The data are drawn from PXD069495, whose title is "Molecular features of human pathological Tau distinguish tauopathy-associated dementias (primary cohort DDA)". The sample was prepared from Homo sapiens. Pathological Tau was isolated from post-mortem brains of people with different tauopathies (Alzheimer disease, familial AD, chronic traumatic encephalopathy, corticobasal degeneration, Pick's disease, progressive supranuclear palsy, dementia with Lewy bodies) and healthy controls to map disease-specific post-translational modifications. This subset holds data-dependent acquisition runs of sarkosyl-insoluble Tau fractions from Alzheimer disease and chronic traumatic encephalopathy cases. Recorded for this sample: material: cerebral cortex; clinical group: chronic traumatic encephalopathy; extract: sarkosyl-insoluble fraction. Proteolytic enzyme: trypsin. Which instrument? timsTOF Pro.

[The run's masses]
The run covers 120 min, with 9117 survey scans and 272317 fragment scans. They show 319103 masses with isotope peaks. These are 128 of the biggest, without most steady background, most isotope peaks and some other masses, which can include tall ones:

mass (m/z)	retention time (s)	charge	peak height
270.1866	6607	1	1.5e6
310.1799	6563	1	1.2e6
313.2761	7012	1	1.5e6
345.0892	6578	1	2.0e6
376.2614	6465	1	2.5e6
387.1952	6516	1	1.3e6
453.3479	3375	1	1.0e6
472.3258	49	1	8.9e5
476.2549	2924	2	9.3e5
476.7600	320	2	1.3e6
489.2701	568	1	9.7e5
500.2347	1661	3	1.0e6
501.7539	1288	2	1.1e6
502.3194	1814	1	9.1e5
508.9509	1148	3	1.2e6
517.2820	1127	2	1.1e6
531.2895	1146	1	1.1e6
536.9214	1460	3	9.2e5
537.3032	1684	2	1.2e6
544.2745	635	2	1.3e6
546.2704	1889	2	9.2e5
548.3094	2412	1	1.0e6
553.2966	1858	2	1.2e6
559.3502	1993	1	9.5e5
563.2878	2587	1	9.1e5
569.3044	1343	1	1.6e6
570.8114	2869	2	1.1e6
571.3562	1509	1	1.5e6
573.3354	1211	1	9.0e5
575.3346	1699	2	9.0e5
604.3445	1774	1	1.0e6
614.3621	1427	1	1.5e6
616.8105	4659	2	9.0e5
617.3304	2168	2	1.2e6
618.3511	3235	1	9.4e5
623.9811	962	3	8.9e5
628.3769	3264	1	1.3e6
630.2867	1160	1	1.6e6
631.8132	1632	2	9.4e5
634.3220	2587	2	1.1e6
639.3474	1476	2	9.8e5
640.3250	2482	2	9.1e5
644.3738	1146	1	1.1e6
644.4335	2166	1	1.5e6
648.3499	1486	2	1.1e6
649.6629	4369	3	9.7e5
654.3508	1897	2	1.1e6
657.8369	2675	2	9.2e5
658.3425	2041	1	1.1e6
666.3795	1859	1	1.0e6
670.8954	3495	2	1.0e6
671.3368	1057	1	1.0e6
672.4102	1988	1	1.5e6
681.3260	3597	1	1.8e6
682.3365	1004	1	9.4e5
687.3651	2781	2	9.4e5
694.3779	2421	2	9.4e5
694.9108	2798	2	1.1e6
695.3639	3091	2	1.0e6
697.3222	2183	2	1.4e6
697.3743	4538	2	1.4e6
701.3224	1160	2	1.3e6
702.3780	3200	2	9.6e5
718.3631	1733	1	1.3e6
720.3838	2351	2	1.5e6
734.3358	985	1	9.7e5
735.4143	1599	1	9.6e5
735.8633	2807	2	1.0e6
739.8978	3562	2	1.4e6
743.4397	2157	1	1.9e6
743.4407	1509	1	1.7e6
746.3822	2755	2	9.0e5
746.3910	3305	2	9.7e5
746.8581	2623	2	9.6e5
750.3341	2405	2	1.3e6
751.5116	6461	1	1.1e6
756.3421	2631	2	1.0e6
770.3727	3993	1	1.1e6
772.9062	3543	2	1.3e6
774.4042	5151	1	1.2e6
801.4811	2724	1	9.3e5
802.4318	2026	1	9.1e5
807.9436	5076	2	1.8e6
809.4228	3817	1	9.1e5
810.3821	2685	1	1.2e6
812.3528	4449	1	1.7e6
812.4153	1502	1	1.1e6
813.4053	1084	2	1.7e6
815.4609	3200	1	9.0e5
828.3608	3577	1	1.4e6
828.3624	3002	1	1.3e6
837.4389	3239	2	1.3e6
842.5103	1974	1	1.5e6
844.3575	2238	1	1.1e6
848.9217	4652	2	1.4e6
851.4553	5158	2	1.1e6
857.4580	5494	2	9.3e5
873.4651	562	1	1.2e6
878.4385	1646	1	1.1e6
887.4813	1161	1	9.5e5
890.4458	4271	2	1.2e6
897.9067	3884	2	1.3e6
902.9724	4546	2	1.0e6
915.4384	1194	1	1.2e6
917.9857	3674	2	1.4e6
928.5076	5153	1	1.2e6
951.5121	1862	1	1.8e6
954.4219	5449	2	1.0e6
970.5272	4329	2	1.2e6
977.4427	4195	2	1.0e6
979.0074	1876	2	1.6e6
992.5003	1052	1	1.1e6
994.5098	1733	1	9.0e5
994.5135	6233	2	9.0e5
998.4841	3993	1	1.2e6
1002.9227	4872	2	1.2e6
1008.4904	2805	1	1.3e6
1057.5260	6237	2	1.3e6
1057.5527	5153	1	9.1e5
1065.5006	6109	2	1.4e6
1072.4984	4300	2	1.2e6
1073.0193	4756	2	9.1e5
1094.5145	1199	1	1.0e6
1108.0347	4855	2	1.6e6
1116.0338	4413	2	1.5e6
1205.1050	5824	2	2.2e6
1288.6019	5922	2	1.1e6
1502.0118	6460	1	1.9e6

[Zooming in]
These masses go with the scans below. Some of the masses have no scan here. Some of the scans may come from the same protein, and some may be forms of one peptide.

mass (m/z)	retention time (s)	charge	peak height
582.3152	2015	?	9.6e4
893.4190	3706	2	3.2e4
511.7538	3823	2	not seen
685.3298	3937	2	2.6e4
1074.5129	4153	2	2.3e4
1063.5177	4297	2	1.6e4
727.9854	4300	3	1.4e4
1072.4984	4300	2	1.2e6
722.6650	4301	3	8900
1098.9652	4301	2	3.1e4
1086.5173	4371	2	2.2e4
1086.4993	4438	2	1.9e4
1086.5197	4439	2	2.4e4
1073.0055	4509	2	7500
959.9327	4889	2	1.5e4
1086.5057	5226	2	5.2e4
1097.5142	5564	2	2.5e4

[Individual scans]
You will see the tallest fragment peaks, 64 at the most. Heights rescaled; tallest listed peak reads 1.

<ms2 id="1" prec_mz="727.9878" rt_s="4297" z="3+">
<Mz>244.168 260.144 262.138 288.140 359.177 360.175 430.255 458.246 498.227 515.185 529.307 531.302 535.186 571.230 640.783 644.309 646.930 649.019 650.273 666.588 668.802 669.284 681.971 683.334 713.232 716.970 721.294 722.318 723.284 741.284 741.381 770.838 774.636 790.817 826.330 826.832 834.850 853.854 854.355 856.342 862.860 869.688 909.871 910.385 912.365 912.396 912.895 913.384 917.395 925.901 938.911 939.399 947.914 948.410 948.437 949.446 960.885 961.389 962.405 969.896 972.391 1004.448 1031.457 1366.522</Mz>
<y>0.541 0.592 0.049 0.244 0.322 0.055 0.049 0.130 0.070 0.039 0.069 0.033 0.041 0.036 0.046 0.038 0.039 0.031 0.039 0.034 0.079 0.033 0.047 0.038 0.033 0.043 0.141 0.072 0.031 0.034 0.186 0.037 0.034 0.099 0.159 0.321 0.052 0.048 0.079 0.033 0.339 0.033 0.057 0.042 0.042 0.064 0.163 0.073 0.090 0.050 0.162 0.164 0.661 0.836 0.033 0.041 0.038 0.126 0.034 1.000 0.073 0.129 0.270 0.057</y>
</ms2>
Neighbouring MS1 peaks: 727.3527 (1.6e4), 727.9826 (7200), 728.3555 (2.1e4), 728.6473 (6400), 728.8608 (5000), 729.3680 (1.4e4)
Fragment annotation:
* 244.168 = y2+
* 260.144 = a2+
* 288.140 = b2+
* 359.177 = b3+
* 458.246 = b4+
* 529.307 = y5+
* 644.309 = b6+
* 722.318 = parent-NH3+++
* 741.381 = y7+
* 853.854 = y16-H2O++
* 854.355 = y16-NH3++
* 862.860 = y16++
* 912.396 = y17++
* 938.911 = y18-H2O++
* 939.399 = y18-NH3++
* 947.914 = y18++
* 948.410 = y18++ iso1
* 1004.448 = y19++
Peptide call: C[+71.0371]IAVGESDGSIWNPDGIDPK with a calcium ion in place of two protons (+37.947 Da) (unlocalised)
Posterior probability: 40%
Alternatives: none in contention
From: Glutamate dehydrogenase 1, mitochondrial (GLUD1, P00367) (or a close relative), if the peptide is right

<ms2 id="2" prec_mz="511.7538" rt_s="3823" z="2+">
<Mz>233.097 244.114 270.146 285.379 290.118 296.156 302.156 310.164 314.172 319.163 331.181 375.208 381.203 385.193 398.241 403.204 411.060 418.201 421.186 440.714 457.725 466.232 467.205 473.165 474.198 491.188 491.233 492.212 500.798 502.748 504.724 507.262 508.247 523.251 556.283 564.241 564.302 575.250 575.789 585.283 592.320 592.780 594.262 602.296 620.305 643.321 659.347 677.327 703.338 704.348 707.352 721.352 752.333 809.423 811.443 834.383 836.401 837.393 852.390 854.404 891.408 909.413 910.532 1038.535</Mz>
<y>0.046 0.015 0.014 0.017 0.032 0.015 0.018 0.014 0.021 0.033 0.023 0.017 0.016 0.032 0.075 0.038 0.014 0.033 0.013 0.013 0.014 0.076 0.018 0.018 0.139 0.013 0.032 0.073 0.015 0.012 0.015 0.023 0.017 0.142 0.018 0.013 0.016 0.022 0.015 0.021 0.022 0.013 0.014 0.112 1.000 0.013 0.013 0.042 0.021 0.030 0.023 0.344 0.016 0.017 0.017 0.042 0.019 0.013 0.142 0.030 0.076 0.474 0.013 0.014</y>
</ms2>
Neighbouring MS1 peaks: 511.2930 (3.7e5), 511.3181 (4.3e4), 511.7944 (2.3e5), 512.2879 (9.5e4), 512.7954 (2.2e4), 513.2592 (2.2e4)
Fragment annotation:
* 233.097 = MT internal
* 290.118 = GMT internal
* 302.156 = b3+
* 319.163 = y3+
* 375.208 = a4+
* 385.193 = b4-H2O+
* 403.204 = b4+
* 466.232 = y4+
* 474.198 = PGFGD internal
* 502.748 = parent-H2O++
* 523.251 = y5+
* 602.296 = y6-H2O+
* 620.305 = y6+
* 703.338 = y7-H2O+
* 704.348 = b7+
* 721.352 = y7+
* 834.383 = y8-H2O+
* 852.390 = y8+
* 891.408 = y9-H2O+
* 909.413 = y9+
Peptide call: LGMTPGFGDK
Posterior probability: 99%
Alternatives: none in contention
From: Glutamate dehydrogenase 1, mitochondrial (GLUD1, P00367)

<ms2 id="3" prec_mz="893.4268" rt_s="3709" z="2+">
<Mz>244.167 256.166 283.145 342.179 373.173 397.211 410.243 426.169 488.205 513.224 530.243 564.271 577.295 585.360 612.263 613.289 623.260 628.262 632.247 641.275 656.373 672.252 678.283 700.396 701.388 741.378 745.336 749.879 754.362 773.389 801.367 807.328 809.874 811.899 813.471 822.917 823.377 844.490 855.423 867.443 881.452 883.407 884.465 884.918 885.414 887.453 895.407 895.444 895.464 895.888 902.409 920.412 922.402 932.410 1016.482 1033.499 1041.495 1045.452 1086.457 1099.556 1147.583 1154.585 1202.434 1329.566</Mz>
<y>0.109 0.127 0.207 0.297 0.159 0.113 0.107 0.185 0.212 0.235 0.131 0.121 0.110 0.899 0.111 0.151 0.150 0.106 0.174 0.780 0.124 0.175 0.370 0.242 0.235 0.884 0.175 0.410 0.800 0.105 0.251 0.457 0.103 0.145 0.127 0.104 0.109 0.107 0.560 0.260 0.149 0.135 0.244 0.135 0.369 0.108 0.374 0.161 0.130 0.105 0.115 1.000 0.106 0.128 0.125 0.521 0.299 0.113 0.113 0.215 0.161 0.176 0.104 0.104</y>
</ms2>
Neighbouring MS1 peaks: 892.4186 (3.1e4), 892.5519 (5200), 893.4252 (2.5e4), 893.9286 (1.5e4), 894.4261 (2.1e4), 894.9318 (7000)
Fragment annotation:
* 244.167 = y2+
* 373.173 = b4+
* 488.205 = b5+
* 632.247 = b7+
* 741.378 = y7+
* 745.336 = b8+
* 855.423 = y8+
* 884.918 = parent-NH3++
* 1041.495 = y9+
* 1045.452 = b10+
* 1154.585 = y10+
Peptide call: VGESDGSIWNPDGIDPK
Posterior probability: 90%
Alternatives: none in contention
From: Glutamate dehydrogenase 1, mitochondrial (GLUD1, P00367) (or a close relative)

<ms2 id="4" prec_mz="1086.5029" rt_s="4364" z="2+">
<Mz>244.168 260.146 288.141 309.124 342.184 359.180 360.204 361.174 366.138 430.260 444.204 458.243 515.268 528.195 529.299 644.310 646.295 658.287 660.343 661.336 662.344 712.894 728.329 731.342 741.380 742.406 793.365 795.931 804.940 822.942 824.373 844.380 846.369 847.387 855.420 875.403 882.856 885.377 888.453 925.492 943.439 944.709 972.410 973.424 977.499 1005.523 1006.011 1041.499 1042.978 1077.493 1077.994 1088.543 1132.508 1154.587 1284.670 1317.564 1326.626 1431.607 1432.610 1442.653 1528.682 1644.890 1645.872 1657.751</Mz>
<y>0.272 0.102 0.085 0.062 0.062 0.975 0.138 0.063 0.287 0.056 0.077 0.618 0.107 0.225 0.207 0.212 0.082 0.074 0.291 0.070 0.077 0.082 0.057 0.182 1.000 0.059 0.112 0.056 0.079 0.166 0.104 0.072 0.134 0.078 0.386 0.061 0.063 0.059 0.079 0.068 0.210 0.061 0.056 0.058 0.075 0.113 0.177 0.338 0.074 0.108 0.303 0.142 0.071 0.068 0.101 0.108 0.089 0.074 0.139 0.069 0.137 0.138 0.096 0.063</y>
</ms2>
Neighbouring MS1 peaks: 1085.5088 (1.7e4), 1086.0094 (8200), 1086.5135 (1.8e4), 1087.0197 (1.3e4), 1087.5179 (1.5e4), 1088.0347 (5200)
Compared with scan 3, the neutral mass is about 386.15 Da heavier. Shared peaks include scan 3's y2+, y7+, y8+, y9+ and y10+. Shifted by that mass: that scan's b10+ to 1431.607 (b13+ here).
Fragment annotation:
* 244.168 = y2+
* 260.146 = a2+
* 288.141 = b2+
* 359.180 = b3+
* 458.243 = b4+
* 515.268 = b5+
* 529.299 = y5+
* 644.310 = b6+
* 731.342 = b7+
* 741.380 = y7+
* 846.369 = b8+
* 855.420 = y8+
* 885.377 = b9-H2O+
* 1041.499 = y9+
* 1077.493 = parent-H2O++
* 1077.994 = parent-NH3++
* 1154.587 = y10+
* 1317.564 = b12+
* 1326.626 = y12+
* 1431.607 = b13+
* 1528.682 = b14+
* 1657.751 = y15+
Peptide call: C[+71.0371]IAVGESDGS[+27.9949]IWNPDGIDPK
Posterior probability: 90%
Alternatives: none in contention
From: Glutamate dehydrogenase 1, mitochondrial (GLUD1, P00367) (or a close relative)

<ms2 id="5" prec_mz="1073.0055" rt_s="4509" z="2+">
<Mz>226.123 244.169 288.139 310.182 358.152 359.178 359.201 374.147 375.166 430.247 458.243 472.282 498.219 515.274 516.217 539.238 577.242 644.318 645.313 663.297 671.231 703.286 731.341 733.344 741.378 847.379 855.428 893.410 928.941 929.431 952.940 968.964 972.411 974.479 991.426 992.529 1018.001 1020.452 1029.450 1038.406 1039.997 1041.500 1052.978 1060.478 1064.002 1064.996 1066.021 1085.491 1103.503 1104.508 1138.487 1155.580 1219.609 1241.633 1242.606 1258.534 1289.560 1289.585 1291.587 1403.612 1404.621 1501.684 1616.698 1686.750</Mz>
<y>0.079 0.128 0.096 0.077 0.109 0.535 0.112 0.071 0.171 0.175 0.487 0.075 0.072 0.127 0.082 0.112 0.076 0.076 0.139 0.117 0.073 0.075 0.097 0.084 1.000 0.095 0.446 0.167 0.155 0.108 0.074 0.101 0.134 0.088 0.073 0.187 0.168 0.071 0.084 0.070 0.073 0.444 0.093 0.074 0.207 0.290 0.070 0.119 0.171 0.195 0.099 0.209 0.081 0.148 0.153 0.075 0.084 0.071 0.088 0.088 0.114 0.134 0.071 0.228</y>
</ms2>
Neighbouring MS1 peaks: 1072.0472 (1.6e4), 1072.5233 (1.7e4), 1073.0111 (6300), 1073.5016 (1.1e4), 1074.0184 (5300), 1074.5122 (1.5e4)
Fragment annotation:
* 244.169 = y2+
* 288.139 = b2+
* 359.178 = b3+
* 430.247 = a4+
* 458.243 = b4+
* 472.282 = y4+
* 498.219 = PDGID internal
* 515.274 = b5+
* 644.318 = b6+
* 731.341 = b7+
* 741.378 = y7+
* 855.428 = y8+
* 893.410 = y17++
* 928.941 = y18++
* 972.411 = b10-H2O+
* 1041.500 = y9+
* 1064.002 = parent-NH3++
* 1085.491 = b11-H2O+
* 1103.503 = b11+
* 1104.508 = b11+ iso1
* 1241.633 = y11+
* 1289.585 = b12+
* 1403.612 = b13+
* 1404.621 = b13+ iso1
* 1686.750 = y16+
Peptide call: C[+71.0371]IAVGESDGSIWNPDGIDPK via the M+1 peak
Posterior probability: 85%
Alternatives: none in contention
From: Glutamate dehydrogenase 1, mitochondrial (GLUD1, P00367) (or a close relative)

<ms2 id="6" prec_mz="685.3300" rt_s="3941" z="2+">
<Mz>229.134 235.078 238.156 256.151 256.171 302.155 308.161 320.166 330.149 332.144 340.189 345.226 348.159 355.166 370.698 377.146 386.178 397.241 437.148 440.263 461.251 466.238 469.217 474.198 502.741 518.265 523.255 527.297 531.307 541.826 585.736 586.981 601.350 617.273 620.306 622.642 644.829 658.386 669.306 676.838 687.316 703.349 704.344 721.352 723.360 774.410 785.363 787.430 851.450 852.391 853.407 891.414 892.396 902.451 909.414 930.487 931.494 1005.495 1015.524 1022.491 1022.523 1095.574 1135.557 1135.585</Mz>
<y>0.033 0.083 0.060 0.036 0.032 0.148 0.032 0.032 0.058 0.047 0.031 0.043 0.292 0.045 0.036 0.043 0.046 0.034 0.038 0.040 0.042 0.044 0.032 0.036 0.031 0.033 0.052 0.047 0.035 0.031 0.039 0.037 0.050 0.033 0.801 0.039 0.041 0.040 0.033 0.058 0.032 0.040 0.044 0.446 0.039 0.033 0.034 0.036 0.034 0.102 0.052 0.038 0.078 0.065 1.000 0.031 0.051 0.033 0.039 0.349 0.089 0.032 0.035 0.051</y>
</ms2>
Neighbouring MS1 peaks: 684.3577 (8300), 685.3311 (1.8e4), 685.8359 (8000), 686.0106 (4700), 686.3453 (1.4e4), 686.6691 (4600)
Against scan 2, this peptide measures about 347.15 Da heavier. Shared peaks include scan 2's y4+, y5+, y6+, y7+, y8+ and y9+.
Fragment annotation:
* 235.078 = b2+
* 302.155 = LGM internal
* 320.166 = a3+
* 330.149 = b3-H2O+
* 348.159 = b3+
* 377.146 = GFGD internal
* 461.251 = b4+
* 466.238 = y4+
* 474.198 = PGFGD internal
* 502.741 = y10-H2O++
* 518.265 = b5+
* 523.255 = y5+
* 620.306 = y6+
* 703.349 = y7-H2O+
* 721.352 = y7+
* 852.391 = y8+
* 891.414 = y9-H2O+
* 892.396 = y9-NH3+
* 909.414 = y9+
* 1022.491 = y10+
* 1135.585 = y11+
Peptide call: M[+15.9949]SILGMTPGFGDK
Posterior probability: 99%
Alternatives: none in contention
From: Glutamate dehydrogenase 1, mitochondrial (GLUD1, P00367)

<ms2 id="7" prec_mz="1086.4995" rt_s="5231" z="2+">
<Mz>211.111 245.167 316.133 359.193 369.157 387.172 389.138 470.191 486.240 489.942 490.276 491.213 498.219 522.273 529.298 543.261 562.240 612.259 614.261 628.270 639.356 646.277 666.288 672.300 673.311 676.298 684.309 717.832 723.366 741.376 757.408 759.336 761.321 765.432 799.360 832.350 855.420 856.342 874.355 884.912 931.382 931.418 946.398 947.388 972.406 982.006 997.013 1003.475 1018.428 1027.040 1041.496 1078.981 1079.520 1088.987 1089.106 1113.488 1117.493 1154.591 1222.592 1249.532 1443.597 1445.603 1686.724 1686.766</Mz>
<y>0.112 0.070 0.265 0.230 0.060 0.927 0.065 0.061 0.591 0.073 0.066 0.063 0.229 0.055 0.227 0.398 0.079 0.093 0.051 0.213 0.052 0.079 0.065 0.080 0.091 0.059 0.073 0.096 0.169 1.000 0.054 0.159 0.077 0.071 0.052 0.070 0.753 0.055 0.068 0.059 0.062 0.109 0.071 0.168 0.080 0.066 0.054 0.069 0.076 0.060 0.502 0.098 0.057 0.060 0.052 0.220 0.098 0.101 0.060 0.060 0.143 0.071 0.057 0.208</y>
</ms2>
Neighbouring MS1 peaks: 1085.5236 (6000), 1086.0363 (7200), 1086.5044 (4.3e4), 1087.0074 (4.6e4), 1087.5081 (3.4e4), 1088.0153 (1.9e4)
Same precursor as scan 4, but 14 min later. A modification may sit on another residue here, which would move the fragments between the two sites. The peaks in common include that scan's y5+, y7+, y8+, y9+ and y10+.
Fragment annotation:
* 316.133 = b2+
* 359.193 = y3+
* 369.157 = b3-H2O+
* 387.172 = b3+
* 486.240 = b4+
* 498.219 = PDGID internal
* 529.298 = y5+
* 543.261 = b5+
* 672.300 = b6+
* 723.366 = y7-H2O+
* 741.376 = y7+
* 759.336 = b7+
* 855.420 = y8+
* 856.342 = b8-H2O+
* 874.355 = b8+
* 884.912 = y17-NH3++
* 931.382 = b9+
* 1018.428 = b10+
* 1041.496 = y9+
* 1113.488 = b11-H2O+
* 1154.591 = y10+
* 1686.766 = y16+
Peptide call: [+27.9949]-C[+71.0371]IAVGESDGSIWNPDGIDPK
Posterior probability: 90%
Alternatives: none in contention
From: Glutamate dehydrogenase 1, mitochondrial (GLUD1, P00367) (or a close relative)

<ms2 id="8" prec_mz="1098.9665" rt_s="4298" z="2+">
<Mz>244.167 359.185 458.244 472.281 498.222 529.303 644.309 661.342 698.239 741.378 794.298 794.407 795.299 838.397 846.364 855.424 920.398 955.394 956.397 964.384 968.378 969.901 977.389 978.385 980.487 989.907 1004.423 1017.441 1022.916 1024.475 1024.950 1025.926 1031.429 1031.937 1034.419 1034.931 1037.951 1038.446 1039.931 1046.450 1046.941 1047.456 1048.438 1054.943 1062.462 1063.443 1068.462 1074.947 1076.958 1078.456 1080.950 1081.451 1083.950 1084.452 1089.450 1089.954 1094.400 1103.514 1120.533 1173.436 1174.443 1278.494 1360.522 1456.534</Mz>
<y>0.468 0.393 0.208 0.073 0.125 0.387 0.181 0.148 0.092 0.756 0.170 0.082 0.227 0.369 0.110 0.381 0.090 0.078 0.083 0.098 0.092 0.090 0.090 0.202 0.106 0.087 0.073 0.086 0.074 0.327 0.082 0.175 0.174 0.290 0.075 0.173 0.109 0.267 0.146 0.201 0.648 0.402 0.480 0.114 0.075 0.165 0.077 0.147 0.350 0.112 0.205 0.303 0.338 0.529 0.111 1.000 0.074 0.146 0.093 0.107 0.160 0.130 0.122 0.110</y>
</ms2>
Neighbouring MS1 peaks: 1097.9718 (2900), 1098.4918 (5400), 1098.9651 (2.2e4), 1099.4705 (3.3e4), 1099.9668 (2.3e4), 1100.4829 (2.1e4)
Fragment annotation: -
Peptide call: unidentified

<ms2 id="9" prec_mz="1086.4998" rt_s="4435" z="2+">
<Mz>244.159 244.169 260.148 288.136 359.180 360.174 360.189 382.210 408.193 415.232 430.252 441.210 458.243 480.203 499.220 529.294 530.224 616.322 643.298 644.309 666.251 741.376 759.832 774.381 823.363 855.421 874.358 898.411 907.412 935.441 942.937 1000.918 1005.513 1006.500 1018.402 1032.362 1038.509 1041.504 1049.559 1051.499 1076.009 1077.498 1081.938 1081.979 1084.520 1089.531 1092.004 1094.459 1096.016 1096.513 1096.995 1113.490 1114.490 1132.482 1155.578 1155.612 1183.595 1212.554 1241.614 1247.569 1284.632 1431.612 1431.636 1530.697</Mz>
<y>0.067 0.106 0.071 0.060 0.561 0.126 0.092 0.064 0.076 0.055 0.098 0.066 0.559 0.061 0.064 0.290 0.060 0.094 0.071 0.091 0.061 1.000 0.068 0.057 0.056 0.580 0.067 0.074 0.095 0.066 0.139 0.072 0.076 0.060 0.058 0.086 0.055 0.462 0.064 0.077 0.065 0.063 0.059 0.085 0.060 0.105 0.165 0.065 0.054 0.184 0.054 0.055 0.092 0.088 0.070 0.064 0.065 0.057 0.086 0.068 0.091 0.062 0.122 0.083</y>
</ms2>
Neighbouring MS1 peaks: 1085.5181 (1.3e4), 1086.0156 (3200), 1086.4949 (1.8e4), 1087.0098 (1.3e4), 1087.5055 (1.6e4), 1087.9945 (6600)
The same precursor as scan 7, but 13 min earlier. A modification may sit on another residue here, which would move the fragments between the two sites. Recurring here: scan 7's b8+, y5+, y7+, y8+ and y9+.
Fragment annotation:
* 244.169 = y2+
* 288.136 = b2+
* 359.180 = b3+
* 458.243 = b4+
* 529.294 = y5+
* 644.309 = b6+
* 741.376 = y7+
* 855.421 = y8+
* 874.358 = b8+
* 898.411 = y17-H2O++
* 907.412 = y17++
* 942.937 = y18++
* 1018.402 = b10+
* 1041.504 = y9+
* 1077.498 = parent-H2O++
* 1113.490 = b11-H2O+
* 1241.614 = y11+
* 1431.612 = b13+
Peptide call: C[+71.0371]IAVGES[+27.9949]DGSIWNPDGIDPK
Posterior probability: 85%
Alternatives: none in contention
From: Glutamate dehydrogenase 1, mitochondrial (GLUD1, P00367) (or a close relative)

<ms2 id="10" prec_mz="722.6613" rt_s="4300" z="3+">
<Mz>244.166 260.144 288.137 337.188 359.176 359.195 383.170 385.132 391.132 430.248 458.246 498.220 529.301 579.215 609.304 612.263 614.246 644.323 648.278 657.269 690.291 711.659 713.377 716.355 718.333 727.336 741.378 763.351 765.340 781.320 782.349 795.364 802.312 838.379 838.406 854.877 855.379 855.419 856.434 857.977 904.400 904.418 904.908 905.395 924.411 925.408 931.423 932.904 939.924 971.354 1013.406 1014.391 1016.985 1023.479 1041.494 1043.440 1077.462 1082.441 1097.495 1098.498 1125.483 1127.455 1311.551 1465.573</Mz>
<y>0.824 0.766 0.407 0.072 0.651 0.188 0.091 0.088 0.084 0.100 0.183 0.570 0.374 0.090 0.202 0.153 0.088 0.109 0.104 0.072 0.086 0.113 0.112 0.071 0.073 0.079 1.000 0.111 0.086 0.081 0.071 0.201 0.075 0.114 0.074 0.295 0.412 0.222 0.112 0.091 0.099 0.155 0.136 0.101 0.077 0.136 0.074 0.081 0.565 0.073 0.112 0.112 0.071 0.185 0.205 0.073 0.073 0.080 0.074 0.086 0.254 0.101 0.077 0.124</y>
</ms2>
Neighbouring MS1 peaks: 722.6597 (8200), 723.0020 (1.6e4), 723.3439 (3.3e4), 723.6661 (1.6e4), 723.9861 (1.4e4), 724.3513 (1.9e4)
Relative to scan 7, the neutral mass is about 6.02 Da lighter. Recurring here: that scan's y3+, y5+, y7+, y8+ and y9+.
Fragment annotation:
* 244.166 = y2+
* 260.144 = a2+
* 288.137 = b2+
* 359.176 = b3+
* 359.195 = y3+
* 430.248 = a4+
* 458.246 = b4+
* 498.220 = PDGID internal
* 529.301 = y5+
* 644.323 = y6+
* 718.333 = y13++
* 741.378 = y7+
* 838.406 = y8-NH3+
* 854.877 = y16++
* 855.379 = y16++ iso1
* 855.419 = y8+
* 904.400 = y17++
* 904.908 = y17++ iso1
* 931.423 = y18-NH3++
* 939.924 = y18++
* 1023.479 = y9-H2O+
* 1041.494 = y9+
* 1097.495 = a11+
* 1098.498 = a11+ iso1
* 1125.483 = b11+
* 1311.551 = b12+
Peptide call: C[+71.0371]IAVGESDGSIWNPDGIDPK plus a sodium ion in place of a proton (+21.982 Da), site not determined
Posterior probability: 90%
Alternatives: none in contention
From: Glutamate dehydrogenase 1, mitochondrial (GLUD1, P00367) (or a close relative)

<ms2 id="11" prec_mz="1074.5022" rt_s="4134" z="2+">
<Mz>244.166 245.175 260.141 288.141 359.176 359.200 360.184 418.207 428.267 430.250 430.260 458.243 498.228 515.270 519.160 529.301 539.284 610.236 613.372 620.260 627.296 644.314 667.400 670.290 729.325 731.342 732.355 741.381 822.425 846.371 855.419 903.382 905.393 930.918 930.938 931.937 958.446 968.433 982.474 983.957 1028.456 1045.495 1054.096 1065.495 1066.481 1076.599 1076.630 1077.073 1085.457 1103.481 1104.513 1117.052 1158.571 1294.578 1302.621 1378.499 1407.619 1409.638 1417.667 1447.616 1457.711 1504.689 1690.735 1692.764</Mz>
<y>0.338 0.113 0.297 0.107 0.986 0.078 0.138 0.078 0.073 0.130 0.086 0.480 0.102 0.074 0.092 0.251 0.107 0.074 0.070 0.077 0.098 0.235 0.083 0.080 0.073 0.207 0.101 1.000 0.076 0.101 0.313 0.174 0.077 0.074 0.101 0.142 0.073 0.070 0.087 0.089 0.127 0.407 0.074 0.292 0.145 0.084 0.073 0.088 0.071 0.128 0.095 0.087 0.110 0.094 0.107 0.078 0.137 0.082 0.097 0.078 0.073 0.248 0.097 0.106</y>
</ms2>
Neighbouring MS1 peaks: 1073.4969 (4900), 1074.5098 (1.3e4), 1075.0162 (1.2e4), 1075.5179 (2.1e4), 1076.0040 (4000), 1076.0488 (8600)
Against scan 10, the neutral mass is about 17.97 Da lighter. The peaks in common include scan 10's b2+, b3+, b4+, y2+, y5+, y7+ and y8+. Shifted by that mass, divided by the ion's charge: scan 10's y18++ to 930.938.
Fragment annotation:
* 244.166 = y2+
* 260.141 = a2+
* 288.141 = b2+
* 359.176 = b3+
* 418.207 = IW[+3.9949]N internal
* 430.250 = a4+
* 458.243 = b4+
* 515.270 = b5+
* 529.301 = y5+
* 627.296 = y6-NH3+
* 644.314 = b6+
* 731.342 = b7+
* 741.381 = y7+
* 846.371 = b8+
* 855.419 = y8+
* 903.382 = b9+
* 930.938 = y18++
* 1028.456 = y9-NH3+
* 1045.495 = y9+
* 1065.495 = parent-H2O++
* 1158.571 = y10+
* 1302.621 = y12+
* 1407.619 = b13+
* 1417.667 = y13+
* 1504.689 = b14+
* 1690.735 = y16+
Peptide call: C[+71.0371]IAVGESDGSIW[+3.9949]NPDGIDPK
Posterior probability: 90%
Alternatives: none in contention
From: Glutamate dehydrogenase 1, mitochondrial (GLUD1, P00367) (or a close relative)

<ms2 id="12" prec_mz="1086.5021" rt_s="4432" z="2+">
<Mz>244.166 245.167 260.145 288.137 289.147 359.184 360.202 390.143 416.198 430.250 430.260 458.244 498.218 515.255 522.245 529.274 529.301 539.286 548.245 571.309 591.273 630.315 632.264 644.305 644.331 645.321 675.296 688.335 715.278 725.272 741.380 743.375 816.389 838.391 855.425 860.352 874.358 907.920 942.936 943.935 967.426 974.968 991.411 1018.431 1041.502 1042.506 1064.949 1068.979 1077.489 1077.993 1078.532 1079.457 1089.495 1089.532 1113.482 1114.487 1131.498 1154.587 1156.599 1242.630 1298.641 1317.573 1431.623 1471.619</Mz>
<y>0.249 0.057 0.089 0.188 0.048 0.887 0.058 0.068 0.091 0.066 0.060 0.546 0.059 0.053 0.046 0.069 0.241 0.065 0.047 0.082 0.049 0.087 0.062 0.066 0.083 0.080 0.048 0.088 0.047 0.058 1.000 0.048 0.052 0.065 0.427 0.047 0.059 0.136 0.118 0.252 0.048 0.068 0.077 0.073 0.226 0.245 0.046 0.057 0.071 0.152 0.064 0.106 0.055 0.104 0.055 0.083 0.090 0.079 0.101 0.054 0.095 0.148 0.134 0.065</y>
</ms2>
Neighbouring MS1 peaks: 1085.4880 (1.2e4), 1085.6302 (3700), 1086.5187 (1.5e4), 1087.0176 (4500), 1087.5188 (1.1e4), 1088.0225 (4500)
Same precursor as scan 4. A modification may sit on another residue here, which would move the fragments between the two sites. Recurring here: that scan's b12+, b13+, y2+, y5+, y7+, y8+, y9+ and y10+.
Fragment annotation:
* 244.166 = y2+
* 260.145 = a2+
* 288.137 = b2+
* 430.250 = a4+
* 458.244 = b4+
* 498.218 = PDGID internal
* 529.301 = y5+
* 644.305 = b6+
* 644.331 = y6+
* 741.380 = y7+
* 838.391 = y8-NH3+
* 855.425 = y8+
* 874.358 = b8+
* 942.936 = y18++
* 1018.431 = b10+
* 1041.502 = y9+
* 1042.506 = y9+ iso1
* 1077.489 = parent-H2O++
* 1077.993 = parent-NH3++
* 1113.482 = b11-H2O+
* 1131.498 = b11+
* 1154.587 = y10+
* 1298.641 = y12+
* 1317.573 = b12+
* 1431.623 = b13+
Peptide call: C[+71.0371]IAVGES[+27.9949]DGSIWNPDGIDPK
Posterior probability: 85%
Alternatives: none in contention
From: Glutamate dehydrogenase 1, mitochondrial (GLUD1, P00367) (or a close relative)

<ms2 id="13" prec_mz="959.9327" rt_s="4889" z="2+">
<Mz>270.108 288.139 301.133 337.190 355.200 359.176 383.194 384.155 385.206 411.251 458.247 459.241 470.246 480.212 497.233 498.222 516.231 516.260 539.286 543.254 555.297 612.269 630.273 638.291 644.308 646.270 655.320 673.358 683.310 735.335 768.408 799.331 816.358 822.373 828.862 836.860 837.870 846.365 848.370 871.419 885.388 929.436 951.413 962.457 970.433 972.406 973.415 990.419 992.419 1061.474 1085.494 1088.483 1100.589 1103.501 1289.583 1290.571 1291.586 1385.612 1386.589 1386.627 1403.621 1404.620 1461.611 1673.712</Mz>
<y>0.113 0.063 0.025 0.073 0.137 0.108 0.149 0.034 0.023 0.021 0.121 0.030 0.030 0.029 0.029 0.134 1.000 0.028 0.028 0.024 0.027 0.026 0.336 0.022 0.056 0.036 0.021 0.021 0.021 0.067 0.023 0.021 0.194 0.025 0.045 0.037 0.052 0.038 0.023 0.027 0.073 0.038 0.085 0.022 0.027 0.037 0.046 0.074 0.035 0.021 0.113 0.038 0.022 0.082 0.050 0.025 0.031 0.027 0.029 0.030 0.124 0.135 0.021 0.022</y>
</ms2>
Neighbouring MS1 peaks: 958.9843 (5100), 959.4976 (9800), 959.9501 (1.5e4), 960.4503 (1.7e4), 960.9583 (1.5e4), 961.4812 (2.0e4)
Against scan 11, this peptide measures about 229.14 Da lighter. Shared peaks include that scan's b2+, b3+, b4+, b6+ and b8+. Shifted by that mass: scan 11's y9+ to 816.358 (y7+ here), y10+ to 929.436 (y8+ here), y16+ to 1461.611 (y14+ here).
Fragment annotation:
* 270.108 = PDG internal
* 288.139 = b2+
* 359.176 = b3+
* 383.194 = PDGI internal
* 458.247 = b4+
* 498.222 = y5-H2O+
* 516.231 = y5+
* 612.269 = y6-H2O+
* 630.273 = y6+
* 644.308 = b6+
* 799.331 = y7-NH3+
* 816.358 = y7+
* 846.365 = b8+
* 885.388 = b9-H2O+
* 929.436 = y8+
* 951.413 = parent-NH3++
* 972.406 = b10-H2O+
* 990.419 = b10+
* 1085.494 = b11-H2O+
* 1103.501 = b11+
* 1289.583 = b12+
* 1385.612 = b13-H2O+
* 1386.589 = b13-NH3+
* 1386.627 = b13-H2O+ iso1
* 1403.621 = b13+
* 1404.620 = b13+ iso1
* 1461.611 = y14+
Peptide call: C[+71.0371]IAVGESDGSIWNPDGID
Posterior probability: 99%
Alternatives: none in contention
From: Glutamate dehydrogenase 1, mitochondrial (GLUD1, P00367) (or a close relative)

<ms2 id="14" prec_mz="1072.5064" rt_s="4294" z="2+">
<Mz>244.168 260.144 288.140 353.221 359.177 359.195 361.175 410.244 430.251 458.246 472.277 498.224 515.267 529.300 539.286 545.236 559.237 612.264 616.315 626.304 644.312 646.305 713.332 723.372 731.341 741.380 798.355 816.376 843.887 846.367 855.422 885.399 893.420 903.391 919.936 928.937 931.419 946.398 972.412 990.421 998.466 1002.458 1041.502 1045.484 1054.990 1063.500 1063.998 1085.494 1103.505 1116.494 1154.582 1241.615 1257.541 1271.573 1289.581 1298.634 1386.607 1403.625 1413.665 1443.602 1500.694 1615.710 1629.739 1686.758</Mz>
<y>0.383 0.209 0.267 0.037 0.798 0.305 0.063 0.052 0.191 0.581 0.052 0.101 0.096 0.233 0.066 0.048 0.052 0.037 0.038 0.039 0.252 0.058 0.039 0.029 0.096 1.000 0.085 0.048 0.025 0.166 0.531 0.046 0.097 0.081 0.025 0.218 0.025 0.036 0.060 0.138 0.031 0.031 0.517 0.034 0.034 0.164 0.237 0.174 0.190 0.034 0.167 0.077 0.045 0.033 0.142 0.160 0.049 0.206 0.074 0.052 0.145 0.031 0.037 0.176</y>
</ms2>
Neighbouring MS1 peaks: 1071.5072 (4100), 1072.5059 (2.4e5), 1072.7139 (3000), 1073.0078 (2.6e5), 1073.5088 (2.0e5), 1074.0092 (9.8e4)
Compared with scan 11, this peptide measures about 3.99 Da lighter. Recurring here: that scan's b6+, b7+, b8+, b9+, y2+, y5+, y7+ and y8+. Moved by the same mass: scan 11's b13+ to 1403.625, b14+ to 1500.694, y9+ to 1041.502, y10+ to 1154.582, y12+ to 1298.634.
Fragment annotation:
* 244.168 = y2+
* 260.144 = a2+
* 288.140 = b2+
* 359.177 = b3+
* 359.195 = y3+
* 430.251 = a4+
* 458.246 = b4+
* 472.277 = y4+
* 498.224 = PDGID internal
* 515.267 = b5+
* 529.300 = y5+
* 616.315 = a6+
* 626.304 = b6-H2O+
* 644.312 = b6+
* 713.332 = b7-H2O+
* 723.372 = y7-H2O+
* 731.341 = b7+
* 741.380 = y7+
* 843.887 = y16++
* 846.367 = b8+
* 855.422 = y8+
* 893.420 = y17++
* 903.391 = b9+
* 919.936 = y18-H2O++
* 928.937 = y18++
* 972.412 = b10-H2O+
* 990.421 = b10+
* 1041.502 = y9+
* 1063.500 = parent-H2O++
* 1063.998 = parent-NH3++
* 1085.494 = b11-H2O+
* 1103.505 = b11+
* 1154.582 = y10+
* 1241.615 = y11+
* 1271.573 = b12-H2O+
* 1289.581 = b12+
* 1298.634 = y12+
* 1386.607 = b13-NH3+
* 1403.625 = b13+
* 1413.665 = y13+
* 1500.694 = b14+
* 1615.710 = b15+
* 1629.739 = y15+
* 1686.758 = y16+
Peptide call: C[+71.0371]IAVGESDGSIWNPDGIDPK
Posterior probability: 99%
Alternatives: none in contention
From: Glutamate dehydrogenase 1, mitochondrial (GLUD1, P00367) (or a close relative)

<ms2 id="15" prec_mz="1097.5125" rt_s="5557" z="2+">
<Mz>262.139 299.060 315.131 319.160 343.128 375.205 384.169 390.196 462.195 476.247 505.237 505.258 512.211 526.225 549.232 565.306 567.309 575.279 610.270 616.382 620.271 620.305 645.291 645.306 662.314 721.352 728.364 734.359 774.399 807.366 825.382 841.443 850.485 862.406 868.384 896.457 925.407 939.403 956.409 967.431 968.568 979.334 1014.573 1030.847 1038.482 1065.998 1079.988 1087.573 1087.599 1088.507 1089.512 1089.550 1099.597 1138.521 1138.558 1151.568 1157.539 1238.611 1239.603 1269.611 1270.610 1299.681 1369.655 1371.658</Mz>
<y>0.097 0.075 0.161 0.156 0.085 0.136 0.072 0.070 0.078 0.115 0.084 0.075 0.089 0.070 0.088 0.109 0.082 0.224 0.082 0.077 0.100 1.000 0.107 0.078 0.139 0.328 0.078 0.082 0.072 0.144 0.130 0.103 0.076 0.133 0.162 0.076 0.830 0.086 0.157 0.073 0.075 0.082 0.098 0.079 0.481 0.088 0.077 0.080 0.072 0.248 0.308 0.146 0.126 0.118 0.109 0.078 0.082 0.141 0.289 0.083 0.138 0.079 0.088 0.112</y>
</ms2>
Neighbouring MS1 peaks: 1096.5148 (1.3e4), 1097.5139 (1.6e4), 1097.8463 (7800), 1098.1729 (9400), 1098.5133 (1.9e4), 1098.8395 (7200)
Against scan 2, this peptide measures about 1171.52 Da heavier. Shared peaks include scan 2's y3+, y6+ and y7+.
Fragment annotation:
* 262.139 = y2+
* 315.131 = NEA internal
* 319.160 = y3+
* 375.205 = b3+
* 505.237 = y5-H2O+
* 575.279 = b5+
* 620.305 = y6+
* 645.291 = b6-NH3+
* 662.314 = b6+
* 721.352 = y7+
* 807.366 = b7-H2O+
* 825.382 = b7+
* 868.384 = y8+
* 925.407 = y9+
* 939.403 = b8-NH3+
* 956.409 = b8+
* 967.431 = y18++
* 1038.482 = y10+
* 1087.573 = y11-CH4SO+
* 1088.507 = parent-H2O++
* 1138.521 = b10-H2O+
* 1151.568 = y11+
* 1238.611 = y12+
* 1269.611 = b11+
* 1369.655 = y13+
Peptide call: FINEASYMSILGM[+15.9949]TPGFGDK
Posterior probability: 99%
Alternatives: none in contention
From: Glutamate dehydrogenase 1, mitochondrial (GLUD1, P00367)

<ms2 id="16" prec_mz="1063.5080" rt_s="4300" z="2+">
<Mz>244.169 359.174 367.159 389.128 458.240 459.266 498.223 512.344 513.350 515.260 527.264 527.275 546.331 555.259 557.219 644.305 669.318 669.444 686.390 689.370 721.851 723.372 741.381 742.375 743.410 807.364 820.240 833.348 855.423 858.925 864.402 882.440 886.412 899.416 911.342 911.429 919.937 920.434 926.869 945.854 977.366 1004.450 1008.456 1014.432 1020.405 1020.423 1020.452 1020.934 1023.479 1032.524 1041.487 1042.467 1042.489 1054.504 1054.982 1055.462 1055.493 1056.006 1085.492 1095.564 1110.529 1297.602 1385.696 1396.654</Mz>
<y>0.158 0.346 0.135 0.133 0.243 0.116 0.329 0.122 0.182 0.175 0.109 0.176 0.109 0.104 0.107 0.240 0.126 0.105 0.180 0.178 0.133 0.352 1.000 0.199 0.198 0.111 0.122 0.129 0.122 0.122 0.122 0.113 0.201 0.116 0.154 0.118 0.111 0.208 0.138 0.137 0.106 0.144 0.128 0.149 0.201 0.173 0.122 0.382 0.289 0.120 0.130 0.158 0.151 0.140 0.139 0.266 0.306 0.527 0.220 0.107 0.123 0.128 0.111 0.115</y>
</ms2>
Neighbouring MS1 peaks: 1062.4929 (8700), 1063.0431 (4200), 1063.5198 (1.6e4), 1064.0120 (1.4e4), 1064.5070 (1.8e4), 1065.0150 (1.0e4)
Fragment annotation:
* 244.169 = y2+
* 359.174 = b3+
* 458.240 = b4+
* 515.260 = b5+
* 644.305 = b6+
* 723.372 = y7-H2O+
* 741.381 = y7+
* 855.423 = y8+
* 911.429 = y18-NH3++
* 919.937 = y18++
* 920.434 = y18++ iso1
* 1023.479 = y9-H2O+
* 1041.487 = y9+
* 1042.489 = y9+ iso1
* 1054.504 = parent-H2O++
* 1054.982 = parent-NH3++
* 1055.493 = parent-NH3++ iso1
* 1085.492 = b11+
* 1396.654 = y13-NH3+
Peptide call: C[+71.0371]IAVGES[-18.0106]DGSIWNPDGIDPK
Posterior probability: 15%
Alternatives: C[+71.0371]IAVGESDGS[-18.0106]IWNPDGIDPK 10%; C[+71.0371]IAVGESD[-18.0106]GSIWNPDGIDPK 10%
From: Glutamate dehydrogenase 1, mitochondrial (GLUD1, P00367) (or a close relative), if the peptide is right

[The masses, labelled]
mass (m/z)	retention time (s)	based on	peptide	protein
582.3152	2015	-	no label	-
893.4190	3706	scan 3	VGESDGSIWNPDGIDPK	GLUD1 (or a close relative)
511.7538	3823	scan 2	LGMTPGFGDK	GLUD1
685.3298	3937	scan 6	M[+15.9949]SILGMTPGFGDK	GLUD1
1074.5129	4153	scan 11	C[+71.0371]IAVGESDGSIW[+3.9949]NPDGIDPK	GLUD1 (or a close relative)
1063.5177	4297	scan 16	C[+71.0371]IAVGES[-18.0106]DGSIWNPDGIDPK (only a guess)	GLUD1 (or a close relative), if the peptide is right
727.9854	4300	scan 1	C[+71.0371]IAVGESDGSIWNPDGIDPK + a calcium ion in place of two protons (+37.947 Da) (site open) (only a guess)	GLUD1 (or a close relative), if the peptide is right
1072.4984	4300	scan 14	C[+71.0371]IAVGESDGSIWNPDGIDPK	GLUD1 (or a close relative)
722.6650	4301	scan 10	C[+71.0371]IAVGESDGSIWNPDGIDPK + a sodium ion in place of a proton (+21.982 Da) (site open)	GLUD1 (or a close relative)
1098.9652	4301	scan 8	no label	-
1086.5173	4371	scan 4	C[+71.0371]IAVGESDGS[+27.9949]IWNPDGIDPK	GLUD1 (or a close relative)
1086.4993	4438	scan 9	C[+71.0371]IAVGES[+27.9949]DGSIWNPDGIDPK	GLUD1 (or a close relative)
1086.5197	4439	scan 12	C[+71.0371]IAVGES[+27.9949]DGSIWNPDGIDPK	GLUD1 (or a close relative)
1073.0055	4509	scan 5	C[+71.0371]IAVGESDGSIWNPDGIDPK via the M+1 peak	GLUD1 (or a close relative)
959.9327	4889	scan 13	C[+71.0371]IAVGESDGSIWNPDGID	GLUD1 (or a close relative)
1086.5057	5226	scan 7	[+27.9949]-C[+71.0371]IAVGESDGSIWNPDGIDPK	GLUD1 (or a close relative)
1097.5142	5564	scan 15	FINEASYMSILGM[+15.9949]TPGFGDK	GLUD1

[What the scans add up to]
- Scans 2, 3, 4, 5, 6, 7, 9, 10, 11, 12, 13, 14 and 15: 6 peptides of Glutamate dehydrogenase 1, mitochondrial (GLUD1, P00367). These scans cover residues 283-302 and 327-346 of its 558 residues. 3 of the peptides could also come from a close relative. Scans 1 and 16 may belong here too.